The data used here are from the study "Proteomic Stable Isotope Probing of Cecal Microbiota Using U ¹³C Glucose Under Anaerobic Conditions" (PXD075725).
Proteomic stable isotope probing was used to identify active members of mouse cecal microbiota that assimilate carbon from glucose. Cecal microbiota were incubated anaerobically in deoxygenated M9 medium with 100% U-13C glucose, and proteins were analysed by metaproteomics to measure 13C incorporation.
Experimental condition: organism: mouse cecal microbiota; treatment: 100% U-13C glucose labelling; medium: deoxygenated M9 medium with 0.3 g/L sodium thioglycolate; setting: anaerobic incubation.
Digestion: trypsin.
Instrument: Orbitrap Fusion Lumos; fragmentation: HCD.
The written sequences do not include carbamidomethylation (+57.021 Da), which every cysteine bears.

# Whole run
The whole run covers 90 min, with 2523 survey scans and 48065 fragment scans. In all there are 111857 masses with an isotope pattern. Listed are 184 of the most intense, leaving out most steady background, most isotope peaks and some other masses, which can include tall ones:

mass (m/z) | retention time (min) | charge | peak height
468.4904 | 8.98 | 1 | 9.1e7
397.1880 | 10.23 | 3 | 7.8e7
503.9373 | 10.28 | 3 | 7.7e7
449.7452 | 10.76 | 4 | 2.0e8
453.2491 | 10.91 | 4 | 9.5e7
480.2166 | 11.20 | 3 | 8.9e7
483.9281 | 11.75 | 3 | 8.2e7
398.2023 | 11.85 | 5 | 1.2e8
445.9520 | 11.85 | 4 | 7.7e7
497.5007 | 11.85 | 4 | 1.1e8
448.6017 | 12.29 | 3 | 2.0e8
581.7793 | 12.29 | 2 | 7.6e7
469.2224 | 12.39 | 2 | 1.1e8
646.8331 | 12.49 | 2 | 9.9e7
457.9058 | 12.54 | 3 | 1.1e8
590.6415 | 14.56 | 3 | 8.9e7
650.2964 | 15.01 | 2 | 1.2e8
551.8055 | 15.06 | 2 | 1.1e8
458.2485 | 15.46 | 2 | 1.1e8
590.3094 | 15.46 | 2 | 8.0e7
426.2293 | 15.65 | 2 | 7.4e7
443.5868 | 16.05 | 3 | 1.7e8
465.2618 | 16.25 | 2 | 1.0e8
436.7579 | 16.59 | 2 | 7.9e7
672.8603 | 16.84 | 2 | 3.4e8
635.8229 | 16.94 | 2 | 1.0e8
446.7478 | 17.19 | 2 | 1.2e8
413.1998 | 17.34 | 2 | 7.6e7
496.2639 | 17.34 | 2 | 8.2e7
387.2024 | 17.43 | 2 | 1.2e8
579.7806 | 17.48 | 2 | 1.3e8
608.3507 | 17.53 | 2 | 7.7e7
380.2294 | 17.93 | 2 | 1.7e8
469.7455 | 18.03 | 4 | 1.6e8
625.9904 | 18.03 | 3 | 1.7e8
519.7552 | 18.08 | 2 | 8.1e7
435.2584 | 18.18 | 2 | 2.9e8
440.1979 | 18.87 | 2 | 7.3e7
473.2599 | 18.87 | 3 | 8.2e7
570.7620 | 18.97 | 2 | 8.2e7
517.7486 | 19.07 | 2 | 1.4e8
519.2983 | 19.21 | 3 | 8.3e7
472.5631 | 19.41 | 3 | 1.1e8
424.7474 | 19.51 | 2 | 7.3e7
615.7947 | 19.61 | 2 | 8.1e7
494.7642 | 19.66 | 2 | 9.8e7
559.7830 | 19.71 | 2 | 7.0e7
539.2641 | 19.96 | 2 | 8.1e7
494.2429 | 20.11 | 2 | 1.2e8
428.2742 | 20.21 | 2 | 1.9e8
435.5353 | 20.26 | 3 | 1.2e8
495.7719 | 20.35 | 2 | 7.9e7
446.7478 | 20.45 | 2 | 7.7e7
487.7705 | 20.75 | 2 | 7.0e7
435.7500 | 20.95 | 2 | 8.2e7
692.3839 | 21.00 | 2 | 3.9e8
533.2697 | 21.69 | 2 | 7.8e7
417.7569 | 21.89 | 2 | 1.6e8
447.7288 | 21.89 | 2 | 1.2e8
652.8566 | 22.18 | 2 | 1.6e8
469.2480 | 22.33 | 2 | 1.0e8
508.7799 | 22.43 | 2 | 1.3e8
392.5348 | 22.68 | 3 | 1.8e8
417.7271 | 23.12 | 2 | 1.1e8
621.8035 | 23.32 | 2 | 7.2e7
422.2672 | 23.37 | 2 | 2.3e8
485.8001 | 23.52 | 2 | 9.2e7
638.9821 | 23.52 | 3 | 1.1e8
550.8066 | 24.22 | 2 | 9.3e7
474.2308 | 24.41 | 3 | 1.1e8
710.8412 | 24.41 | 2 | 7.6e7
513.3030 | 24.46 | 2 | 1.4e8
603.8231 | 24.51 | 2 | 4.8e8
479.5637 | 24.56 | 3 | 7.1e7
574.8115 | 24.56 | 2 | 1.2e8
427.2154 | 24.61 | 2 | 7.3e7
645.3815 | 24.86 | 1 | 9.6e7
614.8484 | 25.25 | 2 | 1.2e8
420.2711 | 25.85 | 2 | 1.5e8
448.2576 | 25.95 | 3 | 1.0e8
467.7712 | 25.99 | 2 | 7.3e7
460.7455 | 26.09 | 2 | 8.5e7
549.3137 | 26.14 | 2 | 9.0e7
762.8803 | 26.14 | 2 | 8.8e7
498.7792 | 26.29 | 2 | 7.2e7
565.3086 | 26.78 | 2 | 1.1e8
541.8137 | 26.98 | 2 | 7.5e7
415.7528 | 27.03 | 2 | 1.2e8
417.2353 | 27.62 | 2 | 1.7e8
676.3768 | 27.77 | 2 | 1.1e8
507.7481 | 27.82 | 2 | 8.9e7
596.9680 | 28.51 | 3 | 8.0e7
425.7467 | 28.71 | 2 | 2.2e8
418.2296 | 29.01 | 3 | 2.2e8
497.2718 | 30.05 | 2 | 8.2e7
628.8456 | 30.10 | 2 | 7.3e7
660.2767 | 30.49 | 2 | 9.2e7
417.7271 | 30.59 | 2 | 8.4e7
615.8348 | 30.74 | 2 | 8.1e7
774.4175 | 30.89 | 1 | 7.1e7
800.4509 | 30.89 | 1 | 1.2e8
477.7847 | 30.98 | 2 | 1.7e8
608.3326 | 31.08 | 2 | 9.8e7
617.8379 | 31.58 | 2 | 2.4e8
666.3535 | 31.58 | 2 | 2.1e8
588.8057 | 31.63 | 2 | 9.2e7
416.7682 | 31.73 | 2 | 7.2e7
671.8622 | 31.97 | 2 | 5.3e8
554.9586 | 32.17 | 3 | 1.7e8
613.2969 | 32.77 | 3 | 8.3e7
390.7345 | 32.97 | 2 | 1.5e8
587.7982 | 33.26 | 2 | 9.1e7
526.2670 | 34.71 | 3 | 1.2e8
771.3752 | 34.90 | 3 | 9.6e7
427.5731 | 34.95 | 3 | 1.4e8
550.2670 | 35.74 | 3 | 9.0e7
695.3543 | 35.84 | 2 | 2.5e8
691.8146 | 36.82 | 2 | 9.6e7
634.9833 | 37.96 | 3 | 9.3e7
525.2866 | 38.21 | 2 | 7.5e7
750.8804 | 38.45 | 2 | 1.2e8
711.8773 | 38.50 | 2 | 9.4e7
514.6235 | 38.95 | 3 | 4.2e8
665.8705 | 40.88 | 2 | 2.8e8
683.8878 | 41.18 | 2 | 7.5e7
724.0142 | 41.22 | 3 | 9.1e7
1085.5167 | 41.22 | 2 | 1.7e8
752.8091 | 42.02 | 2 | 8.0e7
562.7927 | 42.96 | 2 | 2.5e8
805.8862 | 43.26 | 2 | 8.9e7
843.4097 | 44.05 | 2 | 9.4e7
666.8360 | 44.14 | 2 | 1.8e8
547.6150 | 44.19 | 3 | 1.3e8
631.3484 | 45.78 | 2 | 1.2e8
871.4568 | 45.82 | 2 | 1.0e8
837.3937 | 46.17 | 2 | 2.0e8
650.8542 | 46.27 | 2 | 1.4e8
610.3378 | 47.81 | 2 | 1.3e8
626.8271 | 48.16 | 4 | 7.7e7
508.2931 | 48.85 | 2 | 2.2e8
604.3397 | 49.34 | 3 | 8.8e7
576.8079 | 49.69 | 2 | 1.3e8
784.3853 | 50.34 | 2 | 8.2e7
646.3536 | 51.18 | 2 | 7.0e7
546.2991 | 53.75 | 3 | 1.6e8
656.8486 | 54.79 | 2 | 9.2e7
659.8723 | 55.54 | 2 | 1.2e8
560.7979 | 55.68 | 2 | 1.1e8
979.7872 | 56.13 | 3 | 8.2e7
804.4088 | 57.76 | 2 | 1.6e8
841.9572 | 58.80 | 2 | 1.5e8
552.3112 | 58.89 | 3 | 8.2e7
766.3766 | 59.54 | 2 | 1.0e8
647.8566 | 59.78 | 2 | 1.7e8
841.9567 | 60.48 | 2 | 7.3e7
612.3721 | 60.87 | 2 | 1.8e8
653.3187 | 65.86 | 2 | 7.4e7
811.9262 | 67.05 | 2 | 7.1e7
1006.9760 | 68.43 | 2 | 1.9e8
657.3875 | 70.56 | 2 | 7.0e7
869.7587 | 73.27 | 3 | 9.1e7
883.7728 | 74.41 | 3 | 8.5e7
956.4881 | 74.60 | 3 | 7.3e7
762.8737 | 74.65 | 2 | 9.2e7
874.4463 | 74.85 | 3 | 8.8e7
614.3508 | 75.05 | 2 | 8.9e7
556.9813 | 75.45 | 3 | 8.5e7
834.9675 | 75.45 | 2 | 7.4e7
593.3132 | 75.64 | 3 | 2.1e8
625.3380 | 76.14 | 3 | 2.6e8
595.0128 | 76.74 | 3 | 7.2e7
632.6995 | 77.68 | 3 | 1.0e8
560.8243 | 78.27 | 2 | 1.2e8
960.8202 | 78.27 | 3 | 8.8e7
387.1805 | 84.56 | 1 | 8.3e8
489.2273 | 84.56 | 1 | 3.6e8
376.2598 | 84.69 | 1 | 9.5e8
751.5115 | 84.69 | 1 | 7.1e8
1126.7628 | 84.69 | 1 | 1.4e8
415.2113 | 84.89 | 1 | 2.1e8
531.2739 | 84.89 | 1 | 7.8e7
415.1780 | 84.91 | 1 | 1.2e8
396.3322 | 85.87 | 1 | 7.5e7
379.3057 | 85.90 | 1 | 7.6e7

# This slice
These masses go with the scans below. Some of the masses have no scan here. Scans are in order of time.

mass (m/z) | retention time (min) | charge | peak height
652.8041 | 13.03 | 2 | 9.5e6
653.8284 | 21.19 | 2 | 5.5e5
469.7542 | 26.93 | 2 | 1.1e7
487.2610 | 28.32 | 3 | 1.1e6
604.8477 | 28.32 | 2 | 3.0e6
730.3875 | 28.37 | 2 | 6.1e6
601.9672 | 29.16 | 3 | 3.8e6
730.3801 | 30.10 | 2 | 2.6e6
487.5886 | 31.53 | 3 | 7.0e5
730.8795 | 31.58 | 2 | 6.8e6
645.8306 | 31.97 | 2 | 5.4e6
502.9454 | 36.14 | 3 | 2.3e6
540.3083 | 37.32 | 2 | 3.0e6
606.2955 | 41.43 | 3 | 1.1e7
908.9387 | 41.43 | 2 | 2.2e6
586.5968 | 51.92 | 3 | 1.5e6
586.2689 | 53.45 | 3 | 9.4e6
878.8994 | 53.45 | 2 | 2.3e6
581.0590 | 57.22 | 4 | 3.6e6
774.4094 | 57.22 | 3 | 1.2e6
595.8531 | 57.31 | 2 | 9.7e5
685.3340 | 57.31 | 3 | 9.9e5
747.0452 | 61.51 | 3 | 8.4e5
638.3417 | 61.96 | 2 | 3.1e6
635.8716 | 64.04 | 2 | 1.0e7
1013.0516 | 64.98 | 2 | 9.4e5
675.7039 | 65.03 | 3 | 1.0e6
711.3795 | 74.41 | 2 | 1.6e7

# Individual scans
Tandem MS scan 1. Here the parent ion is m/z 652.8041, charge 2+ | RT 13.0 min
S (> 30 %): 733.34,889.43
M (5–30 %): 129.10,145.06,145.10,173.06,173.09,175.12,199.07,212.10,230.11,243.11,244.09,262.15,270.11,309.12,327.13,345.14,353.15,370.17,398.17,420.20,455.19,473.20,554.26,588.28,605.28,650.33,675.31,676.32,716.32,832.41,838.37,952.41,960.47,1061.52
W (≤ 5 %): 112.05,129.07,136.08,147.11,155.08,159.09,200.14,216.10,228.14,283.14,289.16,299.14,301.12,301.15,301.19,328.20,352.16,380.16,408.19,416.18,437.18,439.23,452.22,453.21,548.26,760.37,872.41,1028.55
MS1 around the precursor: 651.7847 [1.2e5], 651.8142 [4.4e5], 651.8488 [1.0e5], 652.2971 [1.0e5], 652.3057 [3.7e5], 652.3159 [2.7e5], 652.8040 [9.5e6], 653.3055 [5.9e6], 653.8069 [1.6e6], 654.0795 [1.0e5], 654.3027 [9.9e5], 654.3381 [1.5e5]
Fragment assignments: y(1) (175.12) | y(2) (289.16) | y(3) (420.20) | y(4) (548.26) | y(5) (605.28) | y(6) (676.32) | y(7) (733.34) | y(8) (832.41) | y(9) (889.43) | y(10) (960.47) | y(11) (1061.52) | b(2) (173.06) | b(3) (244.09) | b(4) (345.14) | b(5) (416.18) | b(6) (473.20) | y(7)-NH3 (716.32) | y(9)-NH3 (872.41) | b(4)-H2O (327.13) | b(5)-H2O (398.17) | b(6)-H2O (455.19) | b(7)-H2O (554.26) | a(2) (145.06) | a(3) (216.10) | int(GA) (129.07) | int(AT-CO) (145.10) | int(AT-H2O) (155.08) | int(AT) (173.09) | int(GAT-H2O) (212.10) | int(AGV) (228.14) | int(GAT) (230.11) | int(GATA) (301.15)
Ranking: {"DGATAGVGAGQMNR": "almost certain, 99%"}

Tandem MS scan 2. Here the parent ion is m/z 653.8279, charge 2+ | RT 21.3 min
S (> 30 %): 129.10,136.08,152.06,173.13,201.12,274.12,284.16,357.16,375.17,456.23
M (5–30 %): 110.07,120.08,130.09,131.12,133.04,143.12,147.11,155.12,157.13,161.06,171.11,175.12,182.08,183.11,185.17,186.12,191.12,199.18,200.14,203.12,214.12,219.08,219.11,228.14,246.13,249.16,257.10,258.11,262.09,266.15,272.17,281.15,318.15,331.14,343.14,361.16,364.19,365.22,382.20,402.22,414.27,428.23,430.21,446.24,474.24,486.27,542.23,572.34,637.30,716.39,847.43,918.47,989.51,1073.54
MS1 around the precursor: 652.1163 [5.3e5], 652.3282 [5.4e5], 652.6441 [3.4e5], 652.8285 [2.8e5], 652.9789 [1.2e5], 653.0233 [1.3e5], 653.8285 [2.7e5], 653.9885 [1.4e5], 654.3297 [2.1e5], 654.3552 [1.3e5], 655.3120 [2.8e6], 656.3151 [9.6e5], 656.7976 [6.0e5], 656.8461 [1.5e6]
Fragment assignments: y(1) (147.11) | y(5) (572.34) | y(7) (716.39) | y(8) (847.43) | y(9) (918.47) | y(10) (989.51) | b(2) (171.11) | b(3) (318.15) | y(1)-H2O (129.10) | y(1)-NH3 (130.09) | a(2) (143.12)
Ranking: {"AVM(ox)AAMGSPLTNK": "highly likely, 90%"}

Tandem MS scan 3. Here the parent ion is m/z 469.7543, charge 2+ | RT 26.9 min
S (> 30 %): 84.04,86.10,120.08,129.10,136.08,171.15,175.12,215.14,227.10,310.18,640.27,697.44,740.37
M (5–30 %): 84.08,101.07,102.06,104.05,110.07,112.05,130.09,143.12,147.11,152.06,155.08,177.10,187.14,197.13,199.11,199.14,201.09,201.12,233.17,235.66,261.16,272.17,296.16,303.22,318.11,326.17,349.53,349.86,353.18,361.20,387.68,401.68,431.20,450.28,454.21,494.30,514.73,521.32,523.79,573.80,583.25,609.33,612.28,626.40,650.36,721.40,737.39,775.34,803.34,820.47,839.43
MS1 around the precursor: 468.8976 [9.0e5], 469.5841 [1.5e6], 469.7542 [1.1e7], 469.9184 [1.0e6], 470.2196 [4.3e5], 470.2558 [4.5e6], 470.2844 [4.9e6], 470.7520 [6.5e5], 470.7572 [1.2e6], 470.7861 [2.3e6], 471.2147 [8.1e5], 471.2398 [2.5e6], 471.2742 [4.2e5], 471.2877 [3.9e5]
Fragment assignments: no assignments
Ranking: no reliable match

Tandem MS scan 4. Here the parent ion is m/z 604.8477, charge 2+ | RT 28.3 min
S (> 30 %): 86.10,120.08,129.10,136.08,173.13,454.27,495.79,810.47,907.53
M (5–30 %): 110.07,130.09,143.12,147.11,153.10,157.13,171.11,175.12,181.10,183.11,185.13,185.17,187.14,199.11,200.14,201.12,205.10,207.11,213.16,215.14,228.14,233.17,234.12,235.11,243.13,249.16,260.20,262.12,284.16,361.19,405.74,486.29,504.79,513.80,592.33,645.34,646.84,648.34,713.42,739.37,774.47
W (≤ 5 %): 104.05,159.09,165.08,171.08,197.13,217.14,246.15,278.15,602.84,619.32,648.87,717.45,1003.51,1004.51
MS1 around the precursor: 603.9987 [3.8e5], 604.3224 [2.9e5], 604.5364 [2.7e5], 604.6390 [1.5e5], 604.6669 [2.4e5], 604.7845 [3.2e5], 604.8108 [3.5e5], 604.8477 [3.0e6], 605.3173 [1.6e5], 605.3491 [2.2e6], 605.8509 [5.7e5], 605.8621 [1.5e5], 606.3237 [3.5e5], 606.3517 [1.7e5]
Fragment assignments: y(1) (147.11) | y(2) (260.20) | y(4) (486.29) | y(6) (713.42) | y(7) (810.47) | y(7)^2+ (405.74) | y(8) (907.53) | y(8)^2+ (454.27) | y(9)^2+ (504.79) | b(2) (201.12) | y(1)-H2O (129.10) | y(1)-NH3 (130.09) | y(9)-H2O^2+ (495.79) | b(2)-H2O (183.11) | b(3)-H2O (284.16) | a(2) (173.13) | int(TP-CO) (171.11) | int(TP-H2O) (181.10) | int(PV) (197.13) | int(TP) (199.11) | int(VQ-CO) (200.14) | int(EL-CO) (215.14) | int(VQ) (228.14) | int(EL) (243.13) | int(PPVQPE) (648.34) | imm. L/I (86.10)
Ranking: {"LSTPPVQPELK": "almost certain, 99%"}

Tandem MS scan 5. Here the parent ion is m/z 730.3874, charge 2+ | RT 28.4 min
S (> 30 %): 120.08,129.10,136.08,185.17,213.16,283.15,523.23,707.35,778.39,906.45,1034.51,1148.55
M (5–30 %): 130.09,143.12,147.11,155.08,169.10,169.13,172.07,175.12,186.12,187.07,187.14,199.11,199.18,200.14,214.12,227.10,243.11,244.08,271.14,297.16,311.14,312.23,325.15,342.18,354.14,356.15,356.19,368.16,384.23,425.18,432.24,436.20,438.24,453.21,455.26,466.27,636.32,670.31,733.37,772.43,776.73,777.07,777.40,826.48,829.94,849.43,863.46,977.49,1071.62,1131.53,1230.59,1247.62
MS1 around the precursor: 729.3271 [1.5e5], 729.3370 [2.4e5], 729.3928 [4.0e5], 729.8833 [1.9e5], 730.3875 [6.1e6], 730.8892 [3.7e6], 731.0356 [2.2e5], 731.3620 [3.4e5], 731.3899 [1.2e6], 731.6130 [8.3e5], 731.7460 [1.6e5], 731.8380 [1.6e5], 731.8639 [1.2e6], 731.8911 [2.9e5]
Fragment assignments: y(1) (175.12) | y(3) (436.20) | y(4) (523.23) | y(5) (636.32) | y(6) (707.35) | y(7) (778.39) | y(8) (849.43) | y(9) (906.45) | y(10) (977.49) | y(11) (1034.51) | y(12) (1148.55) | y(13) (1247.62) | b(2) (213.16) | b(3) (312.23) | y(12)-NH3 (1131.53) | y(13)-NH3 (1230.59) | b(5)-NH3 (466.27) | a(2) (185.17) | int(NG) (172.07) | int(VN-CO) (186.12) | int(VN) (214.12) | int(NGA) (243.11) | int(VNG) (271.14) | int(VNGA) (342.18)
Ranking: {"LVVNGAGAAAISCTR": "almost certain, 99%"}

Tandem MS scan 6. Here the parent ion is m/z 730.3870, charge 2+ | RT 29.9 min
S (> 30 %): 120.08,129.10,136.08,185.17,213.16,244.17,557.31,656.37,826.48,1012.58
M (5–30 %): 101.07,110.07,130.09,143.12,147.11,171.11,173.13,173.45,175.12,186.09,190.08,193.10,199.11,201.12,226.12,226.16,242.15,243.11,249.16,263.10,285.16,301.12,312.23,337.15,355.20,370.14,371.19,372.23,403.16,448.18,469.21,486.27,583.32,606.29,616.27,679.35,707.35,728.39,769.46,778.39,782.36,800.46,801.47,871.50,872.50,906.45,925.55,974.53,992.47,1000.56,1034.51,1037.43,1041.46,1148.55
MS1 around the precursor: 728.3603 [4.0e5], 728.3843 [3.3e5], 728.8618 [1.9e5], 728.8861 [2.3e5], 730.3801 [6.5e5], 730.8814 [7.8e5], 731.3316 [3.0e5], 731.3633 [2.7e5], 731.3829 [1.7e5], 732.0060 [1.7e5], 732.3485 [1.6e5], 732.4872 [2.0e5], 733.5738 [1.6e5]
Same precursor as scan 5, but 2 min later. Recurring here: scan 5's b(2), b(3), y(1), y(6), y(7), y(9), y(11) and y(12).
Fragment assignments: y(1) (175.12) | y(6) (707.35) | y(7) (778.39) | y(9) (906.45) | y(11) (1034.51) | y(12) (1148.55) | b(2) (213.16) | b(3) (312.23) | a(2) (185.17)
Ranking: {"LVVNGAGAAAISCTR": "highly likely, 90%"}
Apparently also in the isolation window: FNGQSVGIVANQPK, charge 2, m/z 729.89; its peaks: y(1) (147.11) | y(2) (244.17) | y(3) (372.23) | y(4) (486.27) | y(5) (557.31) | y(6) (656.37) | y(7) (769.46) | y(8) (826.48) | y(9) (925.55) | y(10) (1012.58)

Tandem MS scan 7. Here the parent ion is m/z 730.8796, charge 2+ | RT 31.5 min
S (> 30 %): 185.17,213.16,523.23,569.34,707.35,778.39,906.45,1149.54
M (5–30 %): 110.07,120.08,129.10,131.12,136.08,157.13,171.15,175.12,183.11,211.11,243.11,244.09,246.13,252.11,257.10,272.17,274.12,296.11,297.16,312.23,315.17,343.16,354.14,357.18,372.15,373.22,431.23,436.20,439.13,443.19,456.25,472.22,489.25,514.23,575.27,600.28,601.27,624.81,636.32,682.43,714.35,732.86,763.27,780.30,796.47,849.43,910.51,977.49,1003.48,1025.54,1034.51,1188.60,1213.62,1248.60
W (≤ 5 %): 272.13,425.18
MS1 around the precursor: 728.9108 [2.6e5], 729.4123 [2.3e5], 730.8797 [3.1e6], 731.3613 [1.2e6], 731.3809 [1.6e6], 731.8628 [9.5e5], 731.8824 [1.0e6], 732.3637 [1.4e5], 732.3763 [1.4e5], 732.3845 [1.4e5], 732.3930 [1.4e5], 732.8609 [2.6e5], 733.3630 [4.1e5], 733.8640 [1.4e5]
Relative to scan 5, this peptide measures about 0.98 Da heavier. Shared peaks include that scan's y(4), y(5), y(6), y(7), y(8), y(9), y(10) and y(11). Shifted by that mass: that scan's y(12) to 1149.54, y(13) to 1248.60.
Fragment assignments: y(1) (175.12) | y(3) (436.20) | y(4) (523.23) | y(5) (636.32) | y(6) (707.35) | y(7) (778.39) | y(8) (849.43) | y(9) (906.45) | y(10) (977.49) | y(10)^2+ (489.25) | y(11) (1034.51) | y(12) (1149.54) | y(12)^2+ (575.27) | y(13) (1248.60) | y(13)^2+ (624.81) | b(2) (213.16) | b(3) (312.23) | a(2) (185.17) | int(N(deam)GA) (244.09) | int(VN(deam)G) (272.13) | int(VN(deam)GA) (343.16)
Ranking: {"LVVN(deam)GAGAAAISCTR": "almost certain, 99%"}

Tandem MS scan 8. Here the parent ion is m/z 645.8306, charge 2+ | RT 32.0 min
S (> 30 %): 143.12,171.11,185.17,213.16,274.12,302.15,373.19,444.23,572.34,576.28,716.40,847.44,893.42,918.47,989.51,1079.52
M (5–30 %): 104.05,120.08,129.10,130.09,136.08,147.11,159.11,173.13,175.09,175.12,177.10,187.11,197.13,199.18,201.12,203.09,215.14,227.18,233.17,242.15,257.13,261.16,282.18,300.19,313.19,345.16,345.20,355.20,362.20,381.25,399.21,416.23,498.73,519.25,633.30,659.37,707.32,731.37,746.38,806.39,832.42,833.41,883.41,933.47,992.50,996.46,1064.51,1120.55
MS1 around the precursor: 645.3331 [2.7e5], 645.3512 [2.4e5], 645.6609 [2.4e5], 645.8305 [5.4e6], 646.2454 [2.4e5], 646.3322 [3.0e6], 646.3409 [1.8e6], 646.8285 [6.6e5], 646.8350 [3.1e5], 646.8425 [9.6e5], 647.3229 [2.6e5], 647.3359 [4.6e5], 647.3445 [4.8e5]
Compared with scan 2, the neutral mass is about 15.99 Da lighter. The peaks in common include scan 2's b(2), y(1), y(5), y(7), y(8), y(9) and y(10). Moved by the same mass: that scan's b(3) to 302.15.
Fragment assignments: y(1) (147.11) | y(2) (261.16) | y(3) (362.20) | y(5) (572.34) | y(6) (659.37) | y(7) (716.40) | y(8) (847.44) | y(9) (918.47) | y(10) (989.51) | y(11) (1120.55) | b(2) (171.11) | b(3) (302.15) | b(4) (373.19) | b(5) (444.23) | y(1)-H2O (129.10) | y(1)-NH3 (130.09) | a(2) (143.12) | a(4) (345.20) | a(5) (416.23) | int(MA-CO) (175.09) | int(LT-H2O) (197.13) | int(MA) (203.09) | int(LT) (215.14) | int(MAA) (274.12) | int(GSPL) (355.20) | imm. M (104.05)
Ranking: {"AVMAAMGSPLTNK": "almost certain, 99%"}

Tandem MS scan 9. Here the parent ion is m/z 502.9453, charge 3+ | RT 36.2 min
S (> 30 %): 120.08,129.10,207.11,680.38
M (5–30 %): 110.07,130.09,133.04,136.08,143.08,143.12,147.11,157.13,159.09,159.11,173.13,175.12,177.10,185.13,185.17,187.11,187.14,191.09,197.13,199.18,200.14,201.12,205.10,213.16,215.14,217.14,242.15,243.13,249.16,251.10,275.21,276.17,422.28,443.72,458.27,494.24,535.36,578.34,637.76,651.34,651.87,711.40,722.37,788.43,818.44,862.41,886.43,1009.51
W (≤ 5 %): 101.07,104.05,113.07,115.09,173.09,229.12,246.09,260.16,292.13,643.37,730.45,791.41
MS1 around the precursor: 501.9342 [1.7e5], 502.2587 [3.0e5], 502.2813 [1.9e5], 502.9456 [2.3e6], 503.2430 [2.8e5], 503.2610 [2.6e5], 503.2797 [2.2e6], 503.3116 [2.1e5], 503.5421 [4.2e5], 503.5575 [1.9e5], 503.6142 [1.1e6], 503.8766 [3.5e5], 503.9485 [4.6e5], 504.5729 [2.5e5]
Fragment assignments: y(1) (147.11) | y(2) (275.21) | y(3) (422.28) | y(4) (535.36) | y(11)^2+ (578.34) | y(12)^2+ (651.87) | y(13)^2+ (680.38) | b(2) (205.10) | y(1)-H2O (129.10) | y(1)-NH3 (130.09) | a(2) (177.10) | imm. H (110.07) | imm. F (120.08)
Ranking: {"FGFGGHNAAIIFKK": "almost certain, 99%"}

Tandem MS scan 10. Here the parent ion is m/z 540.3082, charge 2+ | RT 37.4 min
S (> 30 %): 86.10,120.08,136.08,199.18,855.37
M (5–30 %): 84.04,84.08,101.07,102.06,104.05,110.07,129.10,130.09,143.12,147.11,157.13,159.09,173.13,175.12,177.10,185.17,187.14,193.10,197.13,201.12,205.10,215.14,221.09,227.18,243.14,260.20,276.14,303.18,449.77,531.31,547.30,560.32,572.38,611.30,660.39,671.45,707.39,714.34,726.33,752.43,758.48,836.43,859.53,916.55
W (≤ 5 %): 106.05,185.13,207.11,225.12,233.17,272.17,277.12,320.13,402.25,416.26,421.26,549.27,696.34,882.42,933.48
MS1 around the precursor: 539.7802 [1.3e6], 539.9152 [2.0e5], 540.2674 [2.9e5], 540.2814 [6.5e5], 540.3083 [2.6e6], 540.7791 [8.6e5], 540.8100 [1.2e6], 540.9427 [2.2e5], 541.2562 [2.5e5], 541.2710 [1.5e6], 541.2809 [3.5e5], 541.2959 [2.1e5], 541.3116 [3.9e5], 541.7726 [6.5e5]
Fragment assignments: y(1) (147.11) | y(2) (260.20) | y(5) (572.38) | y(6) (671.45) | y(7) (758.48) | y(8) (859.53) | y(9) (916.55) | b(2) (221.09) | y(1)-H2O (129.10) | y(1)-NH3 (130.09) | y(8)-H2O^2+ (421.26) | y(9)-H2O^2+ (449.77) | a(2) (193.10) | parent-H2O^2+ (531.31) | imm. Q-NH3 (84.04) | imm. K-NH3 (84.08) | imm. L/I (86.10) | imm. Q (101.07) | imm. Y (136.08)
Ranking: {"YGTSVQALLK": "almost certain, 99%"}

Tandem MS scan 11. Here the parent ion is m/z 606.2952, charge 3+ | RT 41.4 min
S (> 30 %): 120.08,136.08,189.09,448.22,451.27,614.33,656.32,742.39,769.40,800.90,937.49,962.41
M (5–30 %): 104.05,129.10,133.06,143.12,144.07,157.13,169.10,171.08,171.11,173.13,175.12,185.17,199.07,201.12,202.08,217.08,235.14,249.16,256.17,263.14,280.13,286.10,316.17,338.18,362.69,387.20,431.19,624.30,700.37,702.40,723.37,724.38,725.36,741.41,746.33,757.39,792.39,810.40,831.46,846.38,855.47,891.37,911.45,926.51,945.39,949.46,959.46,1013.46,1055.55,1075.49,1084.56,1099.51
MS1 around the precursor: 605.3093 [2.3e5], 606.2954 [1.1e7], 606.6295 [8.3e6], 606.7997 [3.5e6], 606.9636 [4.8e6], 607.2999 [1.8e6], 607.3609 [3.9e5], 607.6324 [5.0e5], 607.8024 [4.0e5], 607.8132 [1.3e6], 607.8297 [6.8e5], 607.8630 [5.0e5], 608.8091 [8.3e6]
Fragment assignments: y(1) (175.12) | y(2) (338.18) | y(3) (451.27) | y(4) (614.33) | y(5) (742.39) | y(6) (855.47) | y(7) (926.51) | y(8) (1055.55) | y(11)^2+ (700.37) | y(12)^2+ (757.39) | y(13)^2+ (800.90) | b(2) (217.08) | b(8) (891.37) | b(9) (962.41) | b(10) (1075.49) | y(5)-NH3 (725.36) | y(13)-NH3^2+ (792.39) | b(2)-H2O (199.07) | b(3)-H2O (286.10) | b(9)-NH3 (945.39) | a(2) (189.09) | int(SN) (202.08) | imm. Y (136.08)
Ranking: {"DTSNSEKEAIQYIYR": "almost certain, 99%"}
Apparently also in the isolation window: IGMTSVFSADGK, charge 2, m/z 606.80; its peaks: b(2) (171.11) | y(6) (624.30) | y(7) (723.37) | y(8) (810.40) | y(9) (911.45) | y(11) (1099.51)

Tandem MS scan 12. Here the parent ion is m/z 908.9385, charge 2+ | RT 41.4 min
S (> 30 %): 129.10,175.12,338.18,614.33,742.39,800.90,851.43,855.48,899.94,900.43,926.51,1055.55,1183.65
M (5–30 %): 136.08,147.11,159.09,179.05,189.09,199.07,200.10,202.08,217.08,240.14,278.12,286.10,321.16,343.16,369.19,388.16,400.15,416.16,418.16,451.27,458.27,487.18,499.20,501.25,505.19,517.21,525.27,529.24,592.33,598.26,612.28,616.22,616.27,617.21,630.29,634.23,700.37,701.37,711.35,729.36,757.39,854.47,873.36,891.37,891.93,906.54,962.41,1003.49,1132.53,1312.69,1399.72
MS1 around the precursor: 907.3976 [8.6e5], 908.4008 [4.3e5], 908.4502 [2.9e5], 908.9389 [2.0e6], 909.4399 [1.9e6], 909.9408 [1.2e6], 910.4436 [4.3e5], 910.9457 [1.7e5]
Same neutral mass as scan 11, at another charge and at about the same time. Recurring here: that scan's y(4), y(5), y(6), y(7), y(8), y(11)^2+, y(12)^2+ and y(13)^2+.
Fragment assignments: y(1) (175.12) | y(2) (338.18) | y(3) (451.27) | y(4) (614.33) | y(5) (742.39) | y(6) (855.48) | y(7) (926.51) | y(8) (1055.55) | y(9) (1183.65) | y(9)^2+ (592.33) | y(10) (1312.69) | y(11) (1399.72) | y(11)^2+ (700.37) | y(12)^2+ (757.39) | y(13)^2+ (800.90) | y(14)^2+ (851.43) | b(2) (217.08) | b(4) (418.16) | b(5) (505.19) | b(6) (634.23) | b(8) (891.37) | b(9) (962.41) | y(2)-NH3 (321.16) | b(2)-H2O (199.07) | b(3)-H2O (286.10) | b(4)-H2O (400.15) | b(5)-H2O (487.18) | b(6)-H2O (616.22) | b(6)-NH3 (617.21) | b(8)-H2O (873.36) | b(10)-H2O^2+ (529.24) | a(2) (189.09) | parent-H2O^2+ (899.94) | parent-NH3^2+ (900.43) | int(SN) (202.08) | imm. Y (136.08)
Ranking: {"DTSNSEKEAIQYIYR": "almost certain, 99%"}

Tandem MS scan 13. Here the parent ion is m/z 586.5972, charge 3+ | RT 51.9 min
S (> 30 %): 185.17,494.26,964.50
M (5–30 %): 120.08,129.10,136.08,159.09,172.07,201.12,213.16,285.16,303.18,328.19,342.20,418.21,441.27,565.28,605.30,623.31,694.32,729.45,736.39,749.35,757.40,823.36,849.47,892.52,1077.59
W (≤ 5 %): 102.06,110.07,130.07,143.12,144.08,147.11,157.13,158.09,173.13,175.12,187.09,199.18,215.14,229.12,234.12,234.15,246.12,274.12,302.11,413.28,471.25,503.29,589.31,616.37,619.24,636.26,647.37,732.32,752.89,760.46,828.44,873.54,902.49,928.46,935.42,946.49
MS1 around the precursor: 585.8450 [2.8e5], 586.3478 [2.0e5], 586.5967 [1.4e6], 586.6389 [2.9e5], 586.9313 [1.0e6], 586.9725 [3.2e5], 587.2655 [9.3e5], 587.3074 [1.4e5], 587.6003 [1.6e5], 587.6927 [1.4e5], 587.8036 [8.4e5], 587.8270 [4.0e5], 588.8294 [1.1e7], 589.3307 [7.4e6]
Fragment assignments: y(1) (175.12) | y(3) (303.18) | y(4) (418.21) | y(5) (565.28) | y(6) (694.32) | y(7) (823.36) | b(5) (636.26) | b(6) (749.35) | b(7) (935.42) | y(1)-NH3 (158.09) | b(5)-NH3 (619.24) | b(6)-NH3 (732.32) | imm. E (102.06) | imm. F (120.08) | imm. Y (136.08) | imm. W (159.09)
Ranking: {"KYDDNLWEEFN(deam)GAR": "almost certain, 99%"}

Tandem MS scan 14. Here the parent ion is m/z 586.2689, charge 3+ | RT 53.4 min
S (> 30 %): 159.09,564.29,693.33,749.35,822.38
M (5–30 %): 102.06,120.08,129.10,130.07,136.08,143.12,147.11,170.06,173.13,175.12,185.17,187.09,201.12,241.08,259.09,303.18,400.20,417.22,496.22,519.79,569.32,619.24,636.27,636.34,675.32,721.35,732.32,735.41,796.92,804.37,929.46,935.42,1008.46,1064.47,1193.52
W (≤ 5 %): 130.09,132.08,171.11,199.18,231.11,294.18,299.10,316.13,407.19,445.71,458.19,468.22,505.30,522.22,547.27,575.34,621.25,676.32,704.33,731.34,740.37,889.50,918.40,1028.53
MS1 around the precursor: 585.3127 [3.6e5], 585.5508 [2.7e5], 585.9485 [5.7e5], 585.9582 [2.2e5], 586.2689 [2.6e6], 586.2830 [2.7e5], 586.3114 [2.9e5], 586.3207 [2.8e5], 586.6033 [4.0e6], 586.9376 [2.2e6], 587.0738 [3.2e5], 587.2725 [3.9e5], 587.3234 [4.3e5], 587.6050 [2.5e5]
Against scan 13, the neutral mass is about 0.98 Da lighter. Recurring here: that scan's b(5), b(6), b(7), y(1) and y(3). Shifted by that mass: scan 13's y(4) to 417.22, y(5) to 564.29, y(6) to 693.33, y(7) to 822.38.
Fragment assignments: y(1) (175.12) | y(3) (303.18) | y(4) (417.22) | y(5) (564.29) | y(6) (693.33) | y(7) (822.38) | y(8) (1008.46) | b(3) (407.19) | b(4) (522.22) | b(5) (636.27) | b(6) (749.35) | b(7) (935.42) | b(7)^2+ (468.22) | b(8) (1064.47) | b(9) (1193.52) | y(4)-NH3 (400.20) | y(5)-NH3 (547.27) | y(6)-H2O (675.32) | y(7)-H2O (804.37) | y(8)-NH3^2+ (496.22) | b(5)-NH3 (619.24) | b(6)-H2O (731.34) | b(6)-NH3 (732.32) | b(7)-NH3 (918.40) | a(6) (721.35) | int(EE-H2O) (241.08) | int(EE) (259.09) | int(WE) (316.13) | int(DDNL) (458.19) | imm. E (102.06) | imm. F (120.08) | imm. Y (136.08) | imm. W (159.09)
Ranking: {"KYDDNLWEEFNGAR": "almost certain, 99%"}

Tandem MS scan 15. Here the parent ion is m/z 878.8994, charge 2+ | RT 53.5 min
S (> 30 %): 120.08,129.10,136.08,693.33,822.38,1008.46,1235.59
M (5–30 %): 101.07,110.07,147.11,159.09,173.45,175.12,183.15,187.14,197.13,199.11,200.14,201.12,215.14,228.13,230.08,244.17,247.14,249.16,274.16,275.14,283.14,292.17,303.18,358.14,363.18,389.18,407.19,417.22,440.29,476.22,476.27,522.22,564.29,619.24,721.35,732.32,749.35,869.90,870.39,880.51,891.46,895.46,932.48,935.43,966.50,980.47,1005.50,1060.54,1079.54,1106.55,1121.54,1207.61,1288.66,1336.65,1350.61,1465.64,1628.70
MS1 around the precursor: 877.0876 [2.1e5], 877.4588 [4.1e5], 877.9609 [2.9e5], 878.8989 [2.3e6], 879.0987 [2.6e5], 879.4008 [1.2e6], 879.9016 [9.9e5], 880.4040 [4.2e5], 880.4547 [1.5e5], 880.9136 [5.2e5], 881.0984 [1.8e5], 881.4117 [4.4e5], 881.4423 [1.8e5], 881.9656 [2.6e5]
Same neutral mass as scan 14, at another charge and at about the same time. Recurring here: that scan's b(7), y(1), y(3), y(4), y(5), y(6), y(7) and y(8).
Fragment assignments: y(1) (175.12) | y(3) (303.18) | y(4) (417.22) | y(5) (564.29) | y(6) (693.33) | y(7) (822.38) | y(8) (1008.46) | y(9) (1121.54) | y(10) (1235.59) | y(11) (1350.61) | y(12) (1465.64) | y(13) (1628.70) | b(2) (292.17) | b(3) (407.19) | b(4) (522.22) | b(6) (749.35) | b(7) (935.43) | b(2)-H2O (274.16) | b(2)-NH3 (275.14) | b(3)-H2O (389.18) | b(5)-NH3 (619.24) | b(6)-NH3 (732.32) | a(6) (721.35) | parent-H2O^2+ (869.90) | parent-NH3^2+ (870.39) | int(NL-CO) (200.14) | int(NL) (228.13) | int(DN) (230.08) | imm. F (120.08) | imm. Y (136.08) | imm. W (159.09)
Ranking: {"KYDDNLWEEFNGAR": "almost certain, 99%"}

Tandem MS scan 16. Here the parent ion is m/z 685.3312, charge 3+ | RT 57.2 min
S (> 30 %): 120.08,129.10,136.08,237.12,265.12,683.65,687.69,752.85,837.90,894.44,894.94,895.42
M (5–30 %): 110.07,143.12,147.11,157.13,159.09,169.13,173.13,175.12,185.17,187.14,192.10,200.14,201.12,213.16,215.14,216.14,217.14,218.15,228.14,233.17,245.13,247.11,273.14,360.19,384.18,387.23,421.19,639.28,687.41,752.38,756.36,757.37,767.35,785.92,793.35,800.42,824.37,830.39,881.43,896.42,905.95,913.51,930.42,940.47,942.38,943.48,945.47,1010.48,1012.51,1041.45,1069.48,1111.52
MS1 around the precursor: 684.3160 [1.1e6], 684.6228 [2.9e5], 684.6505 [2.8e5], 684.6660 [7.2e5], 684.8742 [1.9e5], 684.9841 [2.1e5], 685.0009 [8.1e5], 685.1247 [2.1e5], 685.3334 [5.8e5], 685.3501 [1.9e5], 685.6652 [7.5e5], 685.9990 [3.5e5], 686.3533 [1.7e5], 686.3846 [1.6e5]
Fragment assignments: y(1) (147.11) | y(2) (218.15) | y(6) (752.38) | y(7) (881.43) | y(8) (1010.48) | y(9) (1111.52) | b(2) (245.13) | b(7) (830.39) | b(8) (943.48) | y(1)-H2O (129.10) | y(2)-H2O (200.14) | y(2)-NH3 (201.12) | y(15)-H2O^2+ (896.42) | a(2) (217.14) | imm. H (110.07) | imm. Y (136.08)
Ranking: {"LMLDHGYITEEEYELAK": "almost certain, 99%"}

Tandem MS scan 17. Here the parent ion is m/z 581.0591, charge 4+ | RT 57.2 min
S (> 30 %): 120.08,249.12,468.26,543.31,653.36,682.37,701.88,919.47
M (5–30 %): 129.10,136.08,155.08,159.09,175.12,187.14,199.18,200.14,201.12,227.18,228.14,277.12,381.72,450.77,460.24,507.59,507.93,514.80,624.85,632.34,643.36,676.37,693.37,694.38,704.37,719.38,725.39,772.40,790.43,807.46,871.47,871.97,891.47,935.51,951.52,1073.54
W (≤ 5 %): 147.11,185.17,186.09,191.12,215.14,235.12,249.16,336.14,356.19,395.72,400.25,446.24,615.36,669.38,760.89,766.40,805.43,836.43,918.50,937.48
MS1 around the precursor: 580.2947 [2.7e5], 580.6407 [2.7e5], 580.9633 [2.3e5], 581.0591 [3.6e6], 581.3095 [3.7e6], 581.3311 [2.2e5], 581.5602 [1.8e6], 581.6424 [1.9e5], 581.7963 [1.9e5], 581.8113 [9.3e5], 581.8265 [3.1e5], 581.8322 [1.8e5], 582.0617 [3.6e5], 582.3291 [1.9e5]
Fragment assignments: y(1) (175.12) | y(7)^2+ (400.25) | y(8)^2+ (450.77) | y(9)^2+ (514.80) | y(10)^2+ (543.31) | y(11)^2+ (624.85) | y(12)^2+ (653.36) | y(13)^2+ (701.88) | y(13)^3+ (468.26) | y(14)^2+ (766.40) | y(16)^2+ (871.47) | y(18)^3+ (682.37) | y(19)^3+ (725.39) | b(2) (277.12) | b(6) (790.43) | b(6)^2+ (395.72) | b(7) (919.47) | b(7)^2+ (460.24) | b(9) (1073.54) | y(6)-NH3 (669.38) | y(13)-NH3^2+ (693.37) | a(2) (249.12) | a(7) (891.47) | int(PG) (155.08) | int(TI-CO) (187.14) | int(TI) (215.14) | int(IGNA) (356.19) | imm. F (120.08) | imm. Y (136.08) | y(16)^2+ isotope (871.97)
Ranking: {"FEFRPLEPGYGQTIGNALRR": "almost certain, 99%"}

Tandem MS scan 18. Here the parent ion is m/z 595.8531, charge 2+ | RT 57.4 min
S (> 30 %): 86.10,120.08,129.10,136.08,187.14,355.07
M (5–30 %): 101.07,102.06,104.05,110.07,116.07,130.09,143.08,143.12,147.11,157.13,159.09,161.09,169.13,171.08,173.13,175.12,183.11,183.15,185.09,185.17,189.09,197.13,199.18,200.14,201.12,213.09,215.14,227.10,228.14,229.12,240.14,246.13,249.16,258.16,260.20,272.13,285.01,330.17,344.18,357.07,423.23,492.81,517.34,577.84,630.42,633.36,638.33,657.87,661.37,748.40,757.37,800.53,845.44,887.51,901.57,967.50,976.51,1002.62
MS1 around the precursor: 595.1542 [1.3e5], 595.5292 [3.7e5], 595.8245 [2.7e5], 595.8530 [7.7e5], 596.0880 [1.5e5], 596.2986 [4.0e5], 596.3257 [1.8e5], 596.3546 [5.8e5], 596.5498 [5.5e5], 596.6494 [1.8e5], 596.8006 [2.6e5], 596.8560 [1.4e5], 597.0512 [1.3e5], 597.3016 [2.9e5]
Fragment assignments: y(1) (147.11) | y(2) (260.20) | y(5) (517.34) | y(6) (630.42) | y(8) (800.53) | y(9) (901.57) | y(10) (1002.62) | b(2) (189.09) | y(1)-H2O (129.10) | y(1)-NH3 (130.09) | y(10)-H2O^2+ (492.81) | b(2)-H2O (171.08) | b(3)-H2O (272.13) | a(2) (161.09) | imm. L/I (86.10)
Ranking: {"STTTGLLASVLK": "almost certain, 99%"}

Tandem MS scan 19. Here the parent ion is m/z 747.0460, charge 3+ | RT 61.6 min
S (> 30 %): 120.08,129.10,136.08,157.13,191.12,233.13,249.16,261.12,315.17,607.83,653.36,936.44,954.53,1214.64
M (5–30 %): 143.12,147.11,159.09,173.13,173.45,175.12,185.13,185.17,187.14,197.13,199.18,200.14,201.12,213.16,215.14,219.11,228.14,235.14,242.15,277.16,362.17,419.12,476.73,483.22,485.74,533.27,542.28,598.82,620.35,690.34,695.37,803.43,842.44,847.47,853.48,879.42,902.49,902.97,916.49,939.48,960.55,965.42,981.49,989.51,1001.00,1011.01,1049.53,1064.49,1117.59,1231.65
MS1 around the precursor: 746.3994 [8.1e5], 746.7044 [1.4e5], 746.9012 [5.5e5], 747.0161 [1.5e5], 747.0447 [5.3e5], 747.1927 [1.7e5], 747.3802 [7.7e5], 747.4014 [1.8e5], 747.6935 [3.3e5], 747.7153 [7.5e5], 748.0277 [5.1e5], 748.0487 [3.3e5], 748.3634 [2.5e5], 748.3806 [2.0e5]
Fragment assignments: y(1) (147.11) | y(6) (690.34) | y(7) (803.43) | y(8) (902.49) | y(11) (1231.65) | y(17)^2+ (902.97) | y(19)^2+ (1011.01) | b(2) (219.11) | y(1)-H2O (129.10) | a(2) (191.12) | imm. F (120.08)
Ranking: {"FASEGANIAFTDLVIDENGKK": "highly likely, 90%"}

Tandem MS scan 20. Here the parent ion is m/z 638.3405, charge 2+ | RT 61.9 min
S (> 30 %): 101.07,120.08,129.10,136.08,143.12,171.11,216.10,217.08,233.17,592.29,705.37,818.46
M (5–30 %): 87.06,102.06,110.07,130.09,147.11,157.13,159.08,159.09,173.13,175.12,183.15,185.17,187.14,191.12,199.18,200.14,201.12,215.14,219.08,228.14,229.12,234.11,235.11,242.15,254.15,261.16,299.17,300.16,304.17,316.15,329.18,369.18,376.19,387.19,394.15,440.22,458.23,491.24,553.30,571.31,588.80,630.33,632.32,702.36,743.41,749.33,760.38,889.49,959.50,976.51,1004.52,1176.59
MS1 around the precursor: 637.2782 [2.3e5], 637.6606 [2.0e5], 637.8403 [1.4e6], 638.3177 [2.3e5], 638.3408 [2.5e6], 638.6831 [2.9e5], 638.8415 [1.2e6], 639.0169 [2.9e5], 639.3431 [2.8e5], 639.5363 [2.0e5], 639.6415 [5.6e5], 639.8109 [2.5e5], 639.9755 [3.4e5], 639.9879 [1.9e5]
Fragment assignments: y(1) (175.12) | y(4) (491.24) | y(5) (592.29) | y(6) (705.37) | y(7) (818.46) | y(8) (889.49) | y(9) (1004.52) | b(2) (159.08) | b(4) (387.19) | b(5) (458.23) | b(6) (571.31) | b(3)-H2O (254.15) | b(4)-H2O (369.18) | b(5)-H2O (440.22) | b(6)-H2O (553.30) | int(IDA) (300.16) | int(SID) (316.15) | imm. N (87.06)
Ranking: {"ASIDALITAMNR": "almost certain, 99%"}

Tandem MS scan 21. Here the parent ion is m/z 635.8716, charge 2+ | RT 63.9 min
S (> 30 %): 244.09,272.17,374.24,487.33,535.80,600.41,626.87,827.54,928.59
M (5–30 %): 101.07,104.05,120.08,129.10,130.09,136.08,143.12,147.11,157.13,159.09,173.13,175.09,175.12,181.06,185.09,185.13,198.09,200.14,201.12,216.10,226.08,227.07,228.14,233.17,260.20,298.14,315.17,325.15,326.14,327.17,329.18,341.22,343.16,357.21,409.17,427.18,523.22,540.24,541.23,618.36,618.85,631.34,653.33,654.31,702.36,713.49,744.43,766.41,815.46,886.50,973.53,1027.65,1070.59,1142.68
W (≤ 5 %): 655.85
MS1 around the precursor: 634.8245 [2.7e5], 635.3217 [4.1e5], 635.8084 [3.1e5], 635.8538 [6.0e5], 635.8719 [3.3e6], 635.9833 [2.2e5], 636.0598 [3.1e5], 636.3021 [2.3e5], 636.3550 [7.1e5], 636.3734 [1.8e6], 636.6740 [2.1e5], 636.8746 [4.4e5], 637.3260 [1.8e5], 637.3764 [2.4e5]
Fragment assignments: y(1) (147.11) | y(2) (260.20) | y(3) (374.24) | y(4) (487.33) | y(5) (600.41) | y(6) (713.49) | y(7) (827.54) | y(8) (928.59) | y(9) (1027.65) | y(10) (1142.68) | b(2) (244.09) | b(3) (343.16) | y(1)-H2O (129.10) | y(1)-NH3 (130.09) | y(3)-NH3 (357.21) | b(2)-H2O (226.08) | b(2)-NH3 (227.07) | b(3)-H2O (325.15) | b(3)-NH3 (326.14) | b(4)-NH3 (427.18) | b(5)-H2O (540.24) | b(5)-NH3 (541.23) | b(6)-H2O (653.33) | b(6)-NH3 (654.31) | b(7)-H2O (766.41) | a(1) (101.07) | a(2) (216.10) | a(3) (315.17) | parent-H2O^2+ (626.87) | int(NI-CO) (200.14) | int(NI) (228.14) | int(TNI) (329.18) | int(NII) (341.22)
Ranking: {"QDVTNIILNLK": "almost certain, 99%"}
Apparently also in the isolation window: SLPSAAIDLLDR, charge 2, m/z 635.85; its peaks: y(1) (175.12) | b(2) (201.12) | y(6) (744.43) | y(7) (815.46) | y(8) (886.50) | y(9) (973.53) | y(10) (1070.59)

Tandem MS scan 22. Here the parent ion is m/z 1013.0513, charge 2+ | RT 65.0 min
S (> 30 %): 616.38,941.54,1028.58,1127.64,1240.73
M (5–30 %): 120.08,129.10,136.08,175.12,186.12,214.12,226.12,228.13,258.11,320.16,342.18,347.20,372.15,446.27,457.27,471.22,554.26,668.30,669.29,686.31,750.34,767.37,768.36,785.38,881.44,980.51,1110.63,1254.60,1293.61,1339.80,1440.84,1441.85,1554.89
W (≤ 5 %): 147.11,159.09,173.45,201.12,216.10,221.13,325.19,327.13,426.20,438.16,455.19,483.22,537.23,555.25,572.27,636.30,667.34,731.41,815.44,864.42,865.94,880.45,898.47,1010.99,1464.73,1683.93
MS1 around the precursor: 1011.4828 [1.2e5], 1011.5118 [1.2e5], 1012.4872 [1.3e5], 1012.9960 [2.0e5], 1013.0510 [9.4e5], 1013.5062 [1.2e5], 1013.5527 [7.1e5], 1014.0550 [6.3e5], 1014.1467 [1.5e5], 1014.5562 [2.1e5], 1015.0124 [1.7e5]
Fragment assignments: y(1) (175.12) | y(3) (347.20) | y(4) (446.27) | y(6) (616.38) | y(7) (731.41) | y(9) (941.54) | y(10) (1028.58) | y(11) (1127.64) | y(12) (1240.73) | y(13) (1339.80) | y(14) (1440.84) | y(15) (1554.89) | y(16) (1683.93) | b(2) (214.12) | b(3) (342.18) | b(4) (471.22) | b(6) (686.31) | b(7) (785.38) | b(8) (898.47) | b(6)-H2O (668.30) | b(7)-H2O (767.37) | b(7)-NH3 (768.36) | b(8)-H2O (880.45) | b(8)-NH3 (881.44) | b(9)-NH3 (980.51) | a(2) (186.12) | int(TV) (201.12) | int(NT) (216.10) | int(VQ) (228.13) | int(QE) (258.11) | int(QEN) (372.15) | y(14) isotope (1441.85)
Ranking: {"NVQENTVLVSPIDGIVTAR": "almost certain, 99%"}

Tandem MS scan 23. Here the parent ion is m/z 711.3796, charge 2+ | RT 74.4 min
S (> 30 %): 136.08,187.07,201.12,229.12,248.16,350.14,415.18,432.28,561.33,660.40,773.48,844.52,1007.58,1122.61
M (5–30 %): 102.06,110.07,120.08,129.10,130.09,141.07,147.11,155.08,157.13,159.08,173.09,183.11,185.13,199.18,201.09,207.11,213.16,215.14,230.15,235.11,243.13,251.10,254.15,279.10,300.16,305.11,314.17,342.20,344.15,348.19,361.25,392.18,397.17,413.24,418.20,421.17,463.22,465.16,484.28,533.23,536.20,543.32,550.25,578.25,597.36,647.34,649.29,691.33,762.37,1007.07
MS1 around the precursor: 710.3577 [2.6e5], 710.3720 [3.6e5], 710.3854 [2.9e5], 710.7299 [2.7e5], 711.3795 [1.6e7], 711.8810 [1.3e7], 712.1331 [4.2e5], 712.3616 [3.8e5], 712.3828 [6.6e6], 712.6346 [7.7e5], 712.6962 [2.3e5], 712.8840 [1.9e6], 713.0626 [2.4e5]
Fragment assignments: y(1) (147.11) | y(2) (248.16) | y(3) (361.25) | y(4) (432.28) | y(5) (561.33) | y(6) (660.40) | y(7) (773.48) | y(8) (844.52) | y(9) (1007.58) | y(10) (1122.61) | b(2) (187.07) | b(3) (300.16) | b(4) (415.18) | b(5) (578.25) | b(6) (649.29) | b(7) (762.37) | y(1)-H2O (129.10) | y(1)-NH3 (130.09) | y(2)-H2O (230.15) | y(5)-H2O (543.32) | b(4)-H2O (397.17) | a(2) (159.08) | a(5) (550.25) | int(AL-CO) (157.13) | int(EA-CO) (173.09) | int(AL) (185.13) | int(EA) (201.09) | int(DI-CO) (201.12) | int(YA-CO) (207.11) | int(LV) (213.16) | int(LT) (215.14) | int(DI) (229.12) | int(YA) (235.11) | int(DY-CO) (251.10) | int(DY) (279.10) | int(EAL) (314.17) | int(LVE) (342.20) | int(DID) (344.15) | int(YAL) (348.19) | int(DYA) (350.14) | int(IDY) (392.18) | int(ALVE) (413.24) | int(IDYA) (463.22) | imm. E (102.06) | imm. Y (136.08)
Ranking: {"ADIDYALVEALTK": "almost certain, 99%"}

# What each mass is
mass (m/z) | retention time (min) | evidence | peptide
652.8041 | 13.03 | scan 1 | DGATAGVGAGQMNR
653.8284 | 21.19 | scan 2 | AVM(ox)AAMGSPLTNK
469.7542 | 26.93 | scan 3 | unknown
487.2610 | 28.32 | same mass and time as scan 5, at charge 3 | LVVNGAGAAAISCTR
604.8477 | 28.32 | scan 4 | LSTPPVQPELK
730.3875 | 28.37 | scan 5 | LVVNGAGAAAISCTR
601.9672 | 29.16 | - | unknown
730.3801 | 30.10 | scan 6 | LVVNGAGAAAISCTR
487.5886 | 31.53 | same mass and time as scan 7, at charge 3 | LVVN(deam)GAGAAAISCTR
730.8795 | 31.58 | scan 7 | LVVN(deam)GAGAAAISCTR
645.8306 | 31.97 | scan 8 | AVMAAMGSPLTNK
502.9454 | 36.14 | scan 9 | FGFGGHNAAIIFKK
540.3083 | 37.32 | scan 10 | YGTSVQALLK
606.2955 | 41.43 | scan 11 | DTSNSEKEAIQYIYR
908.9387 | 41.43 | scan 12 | DTSNSEKEAIQYIYR
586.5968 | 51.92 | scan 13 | KYDDNLWEEFN(deam)GAR
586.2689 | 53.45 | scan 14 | KYDDNLWEEFNGAR
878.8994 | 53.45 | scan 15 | KYDDNLWEEFNGAR
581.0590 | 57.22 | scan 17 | FEFRPLEPGYGQTIGNALRR
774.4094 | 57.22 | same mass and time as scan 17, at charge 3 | FEFRPLEPGYGQTIGNALRR
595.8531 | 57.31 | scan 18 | STTTGLLASVLK
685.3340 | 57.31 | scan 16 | LMLDHGYITEEEYELAK
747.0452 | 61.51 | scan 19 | FASEGANIAFTDLVIDENGKK
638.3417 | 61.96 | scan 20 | ASIDALITAMNR
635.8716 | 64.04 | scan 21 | QDVTNIILNLK
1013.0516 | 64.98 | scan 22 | NVQENTVLVSPIDGIVTAR
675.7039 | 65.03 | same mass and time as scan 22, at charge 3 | NVQENTVLVSPIDGIVTAR
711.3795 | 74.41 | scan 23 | ADIDYALVEALTK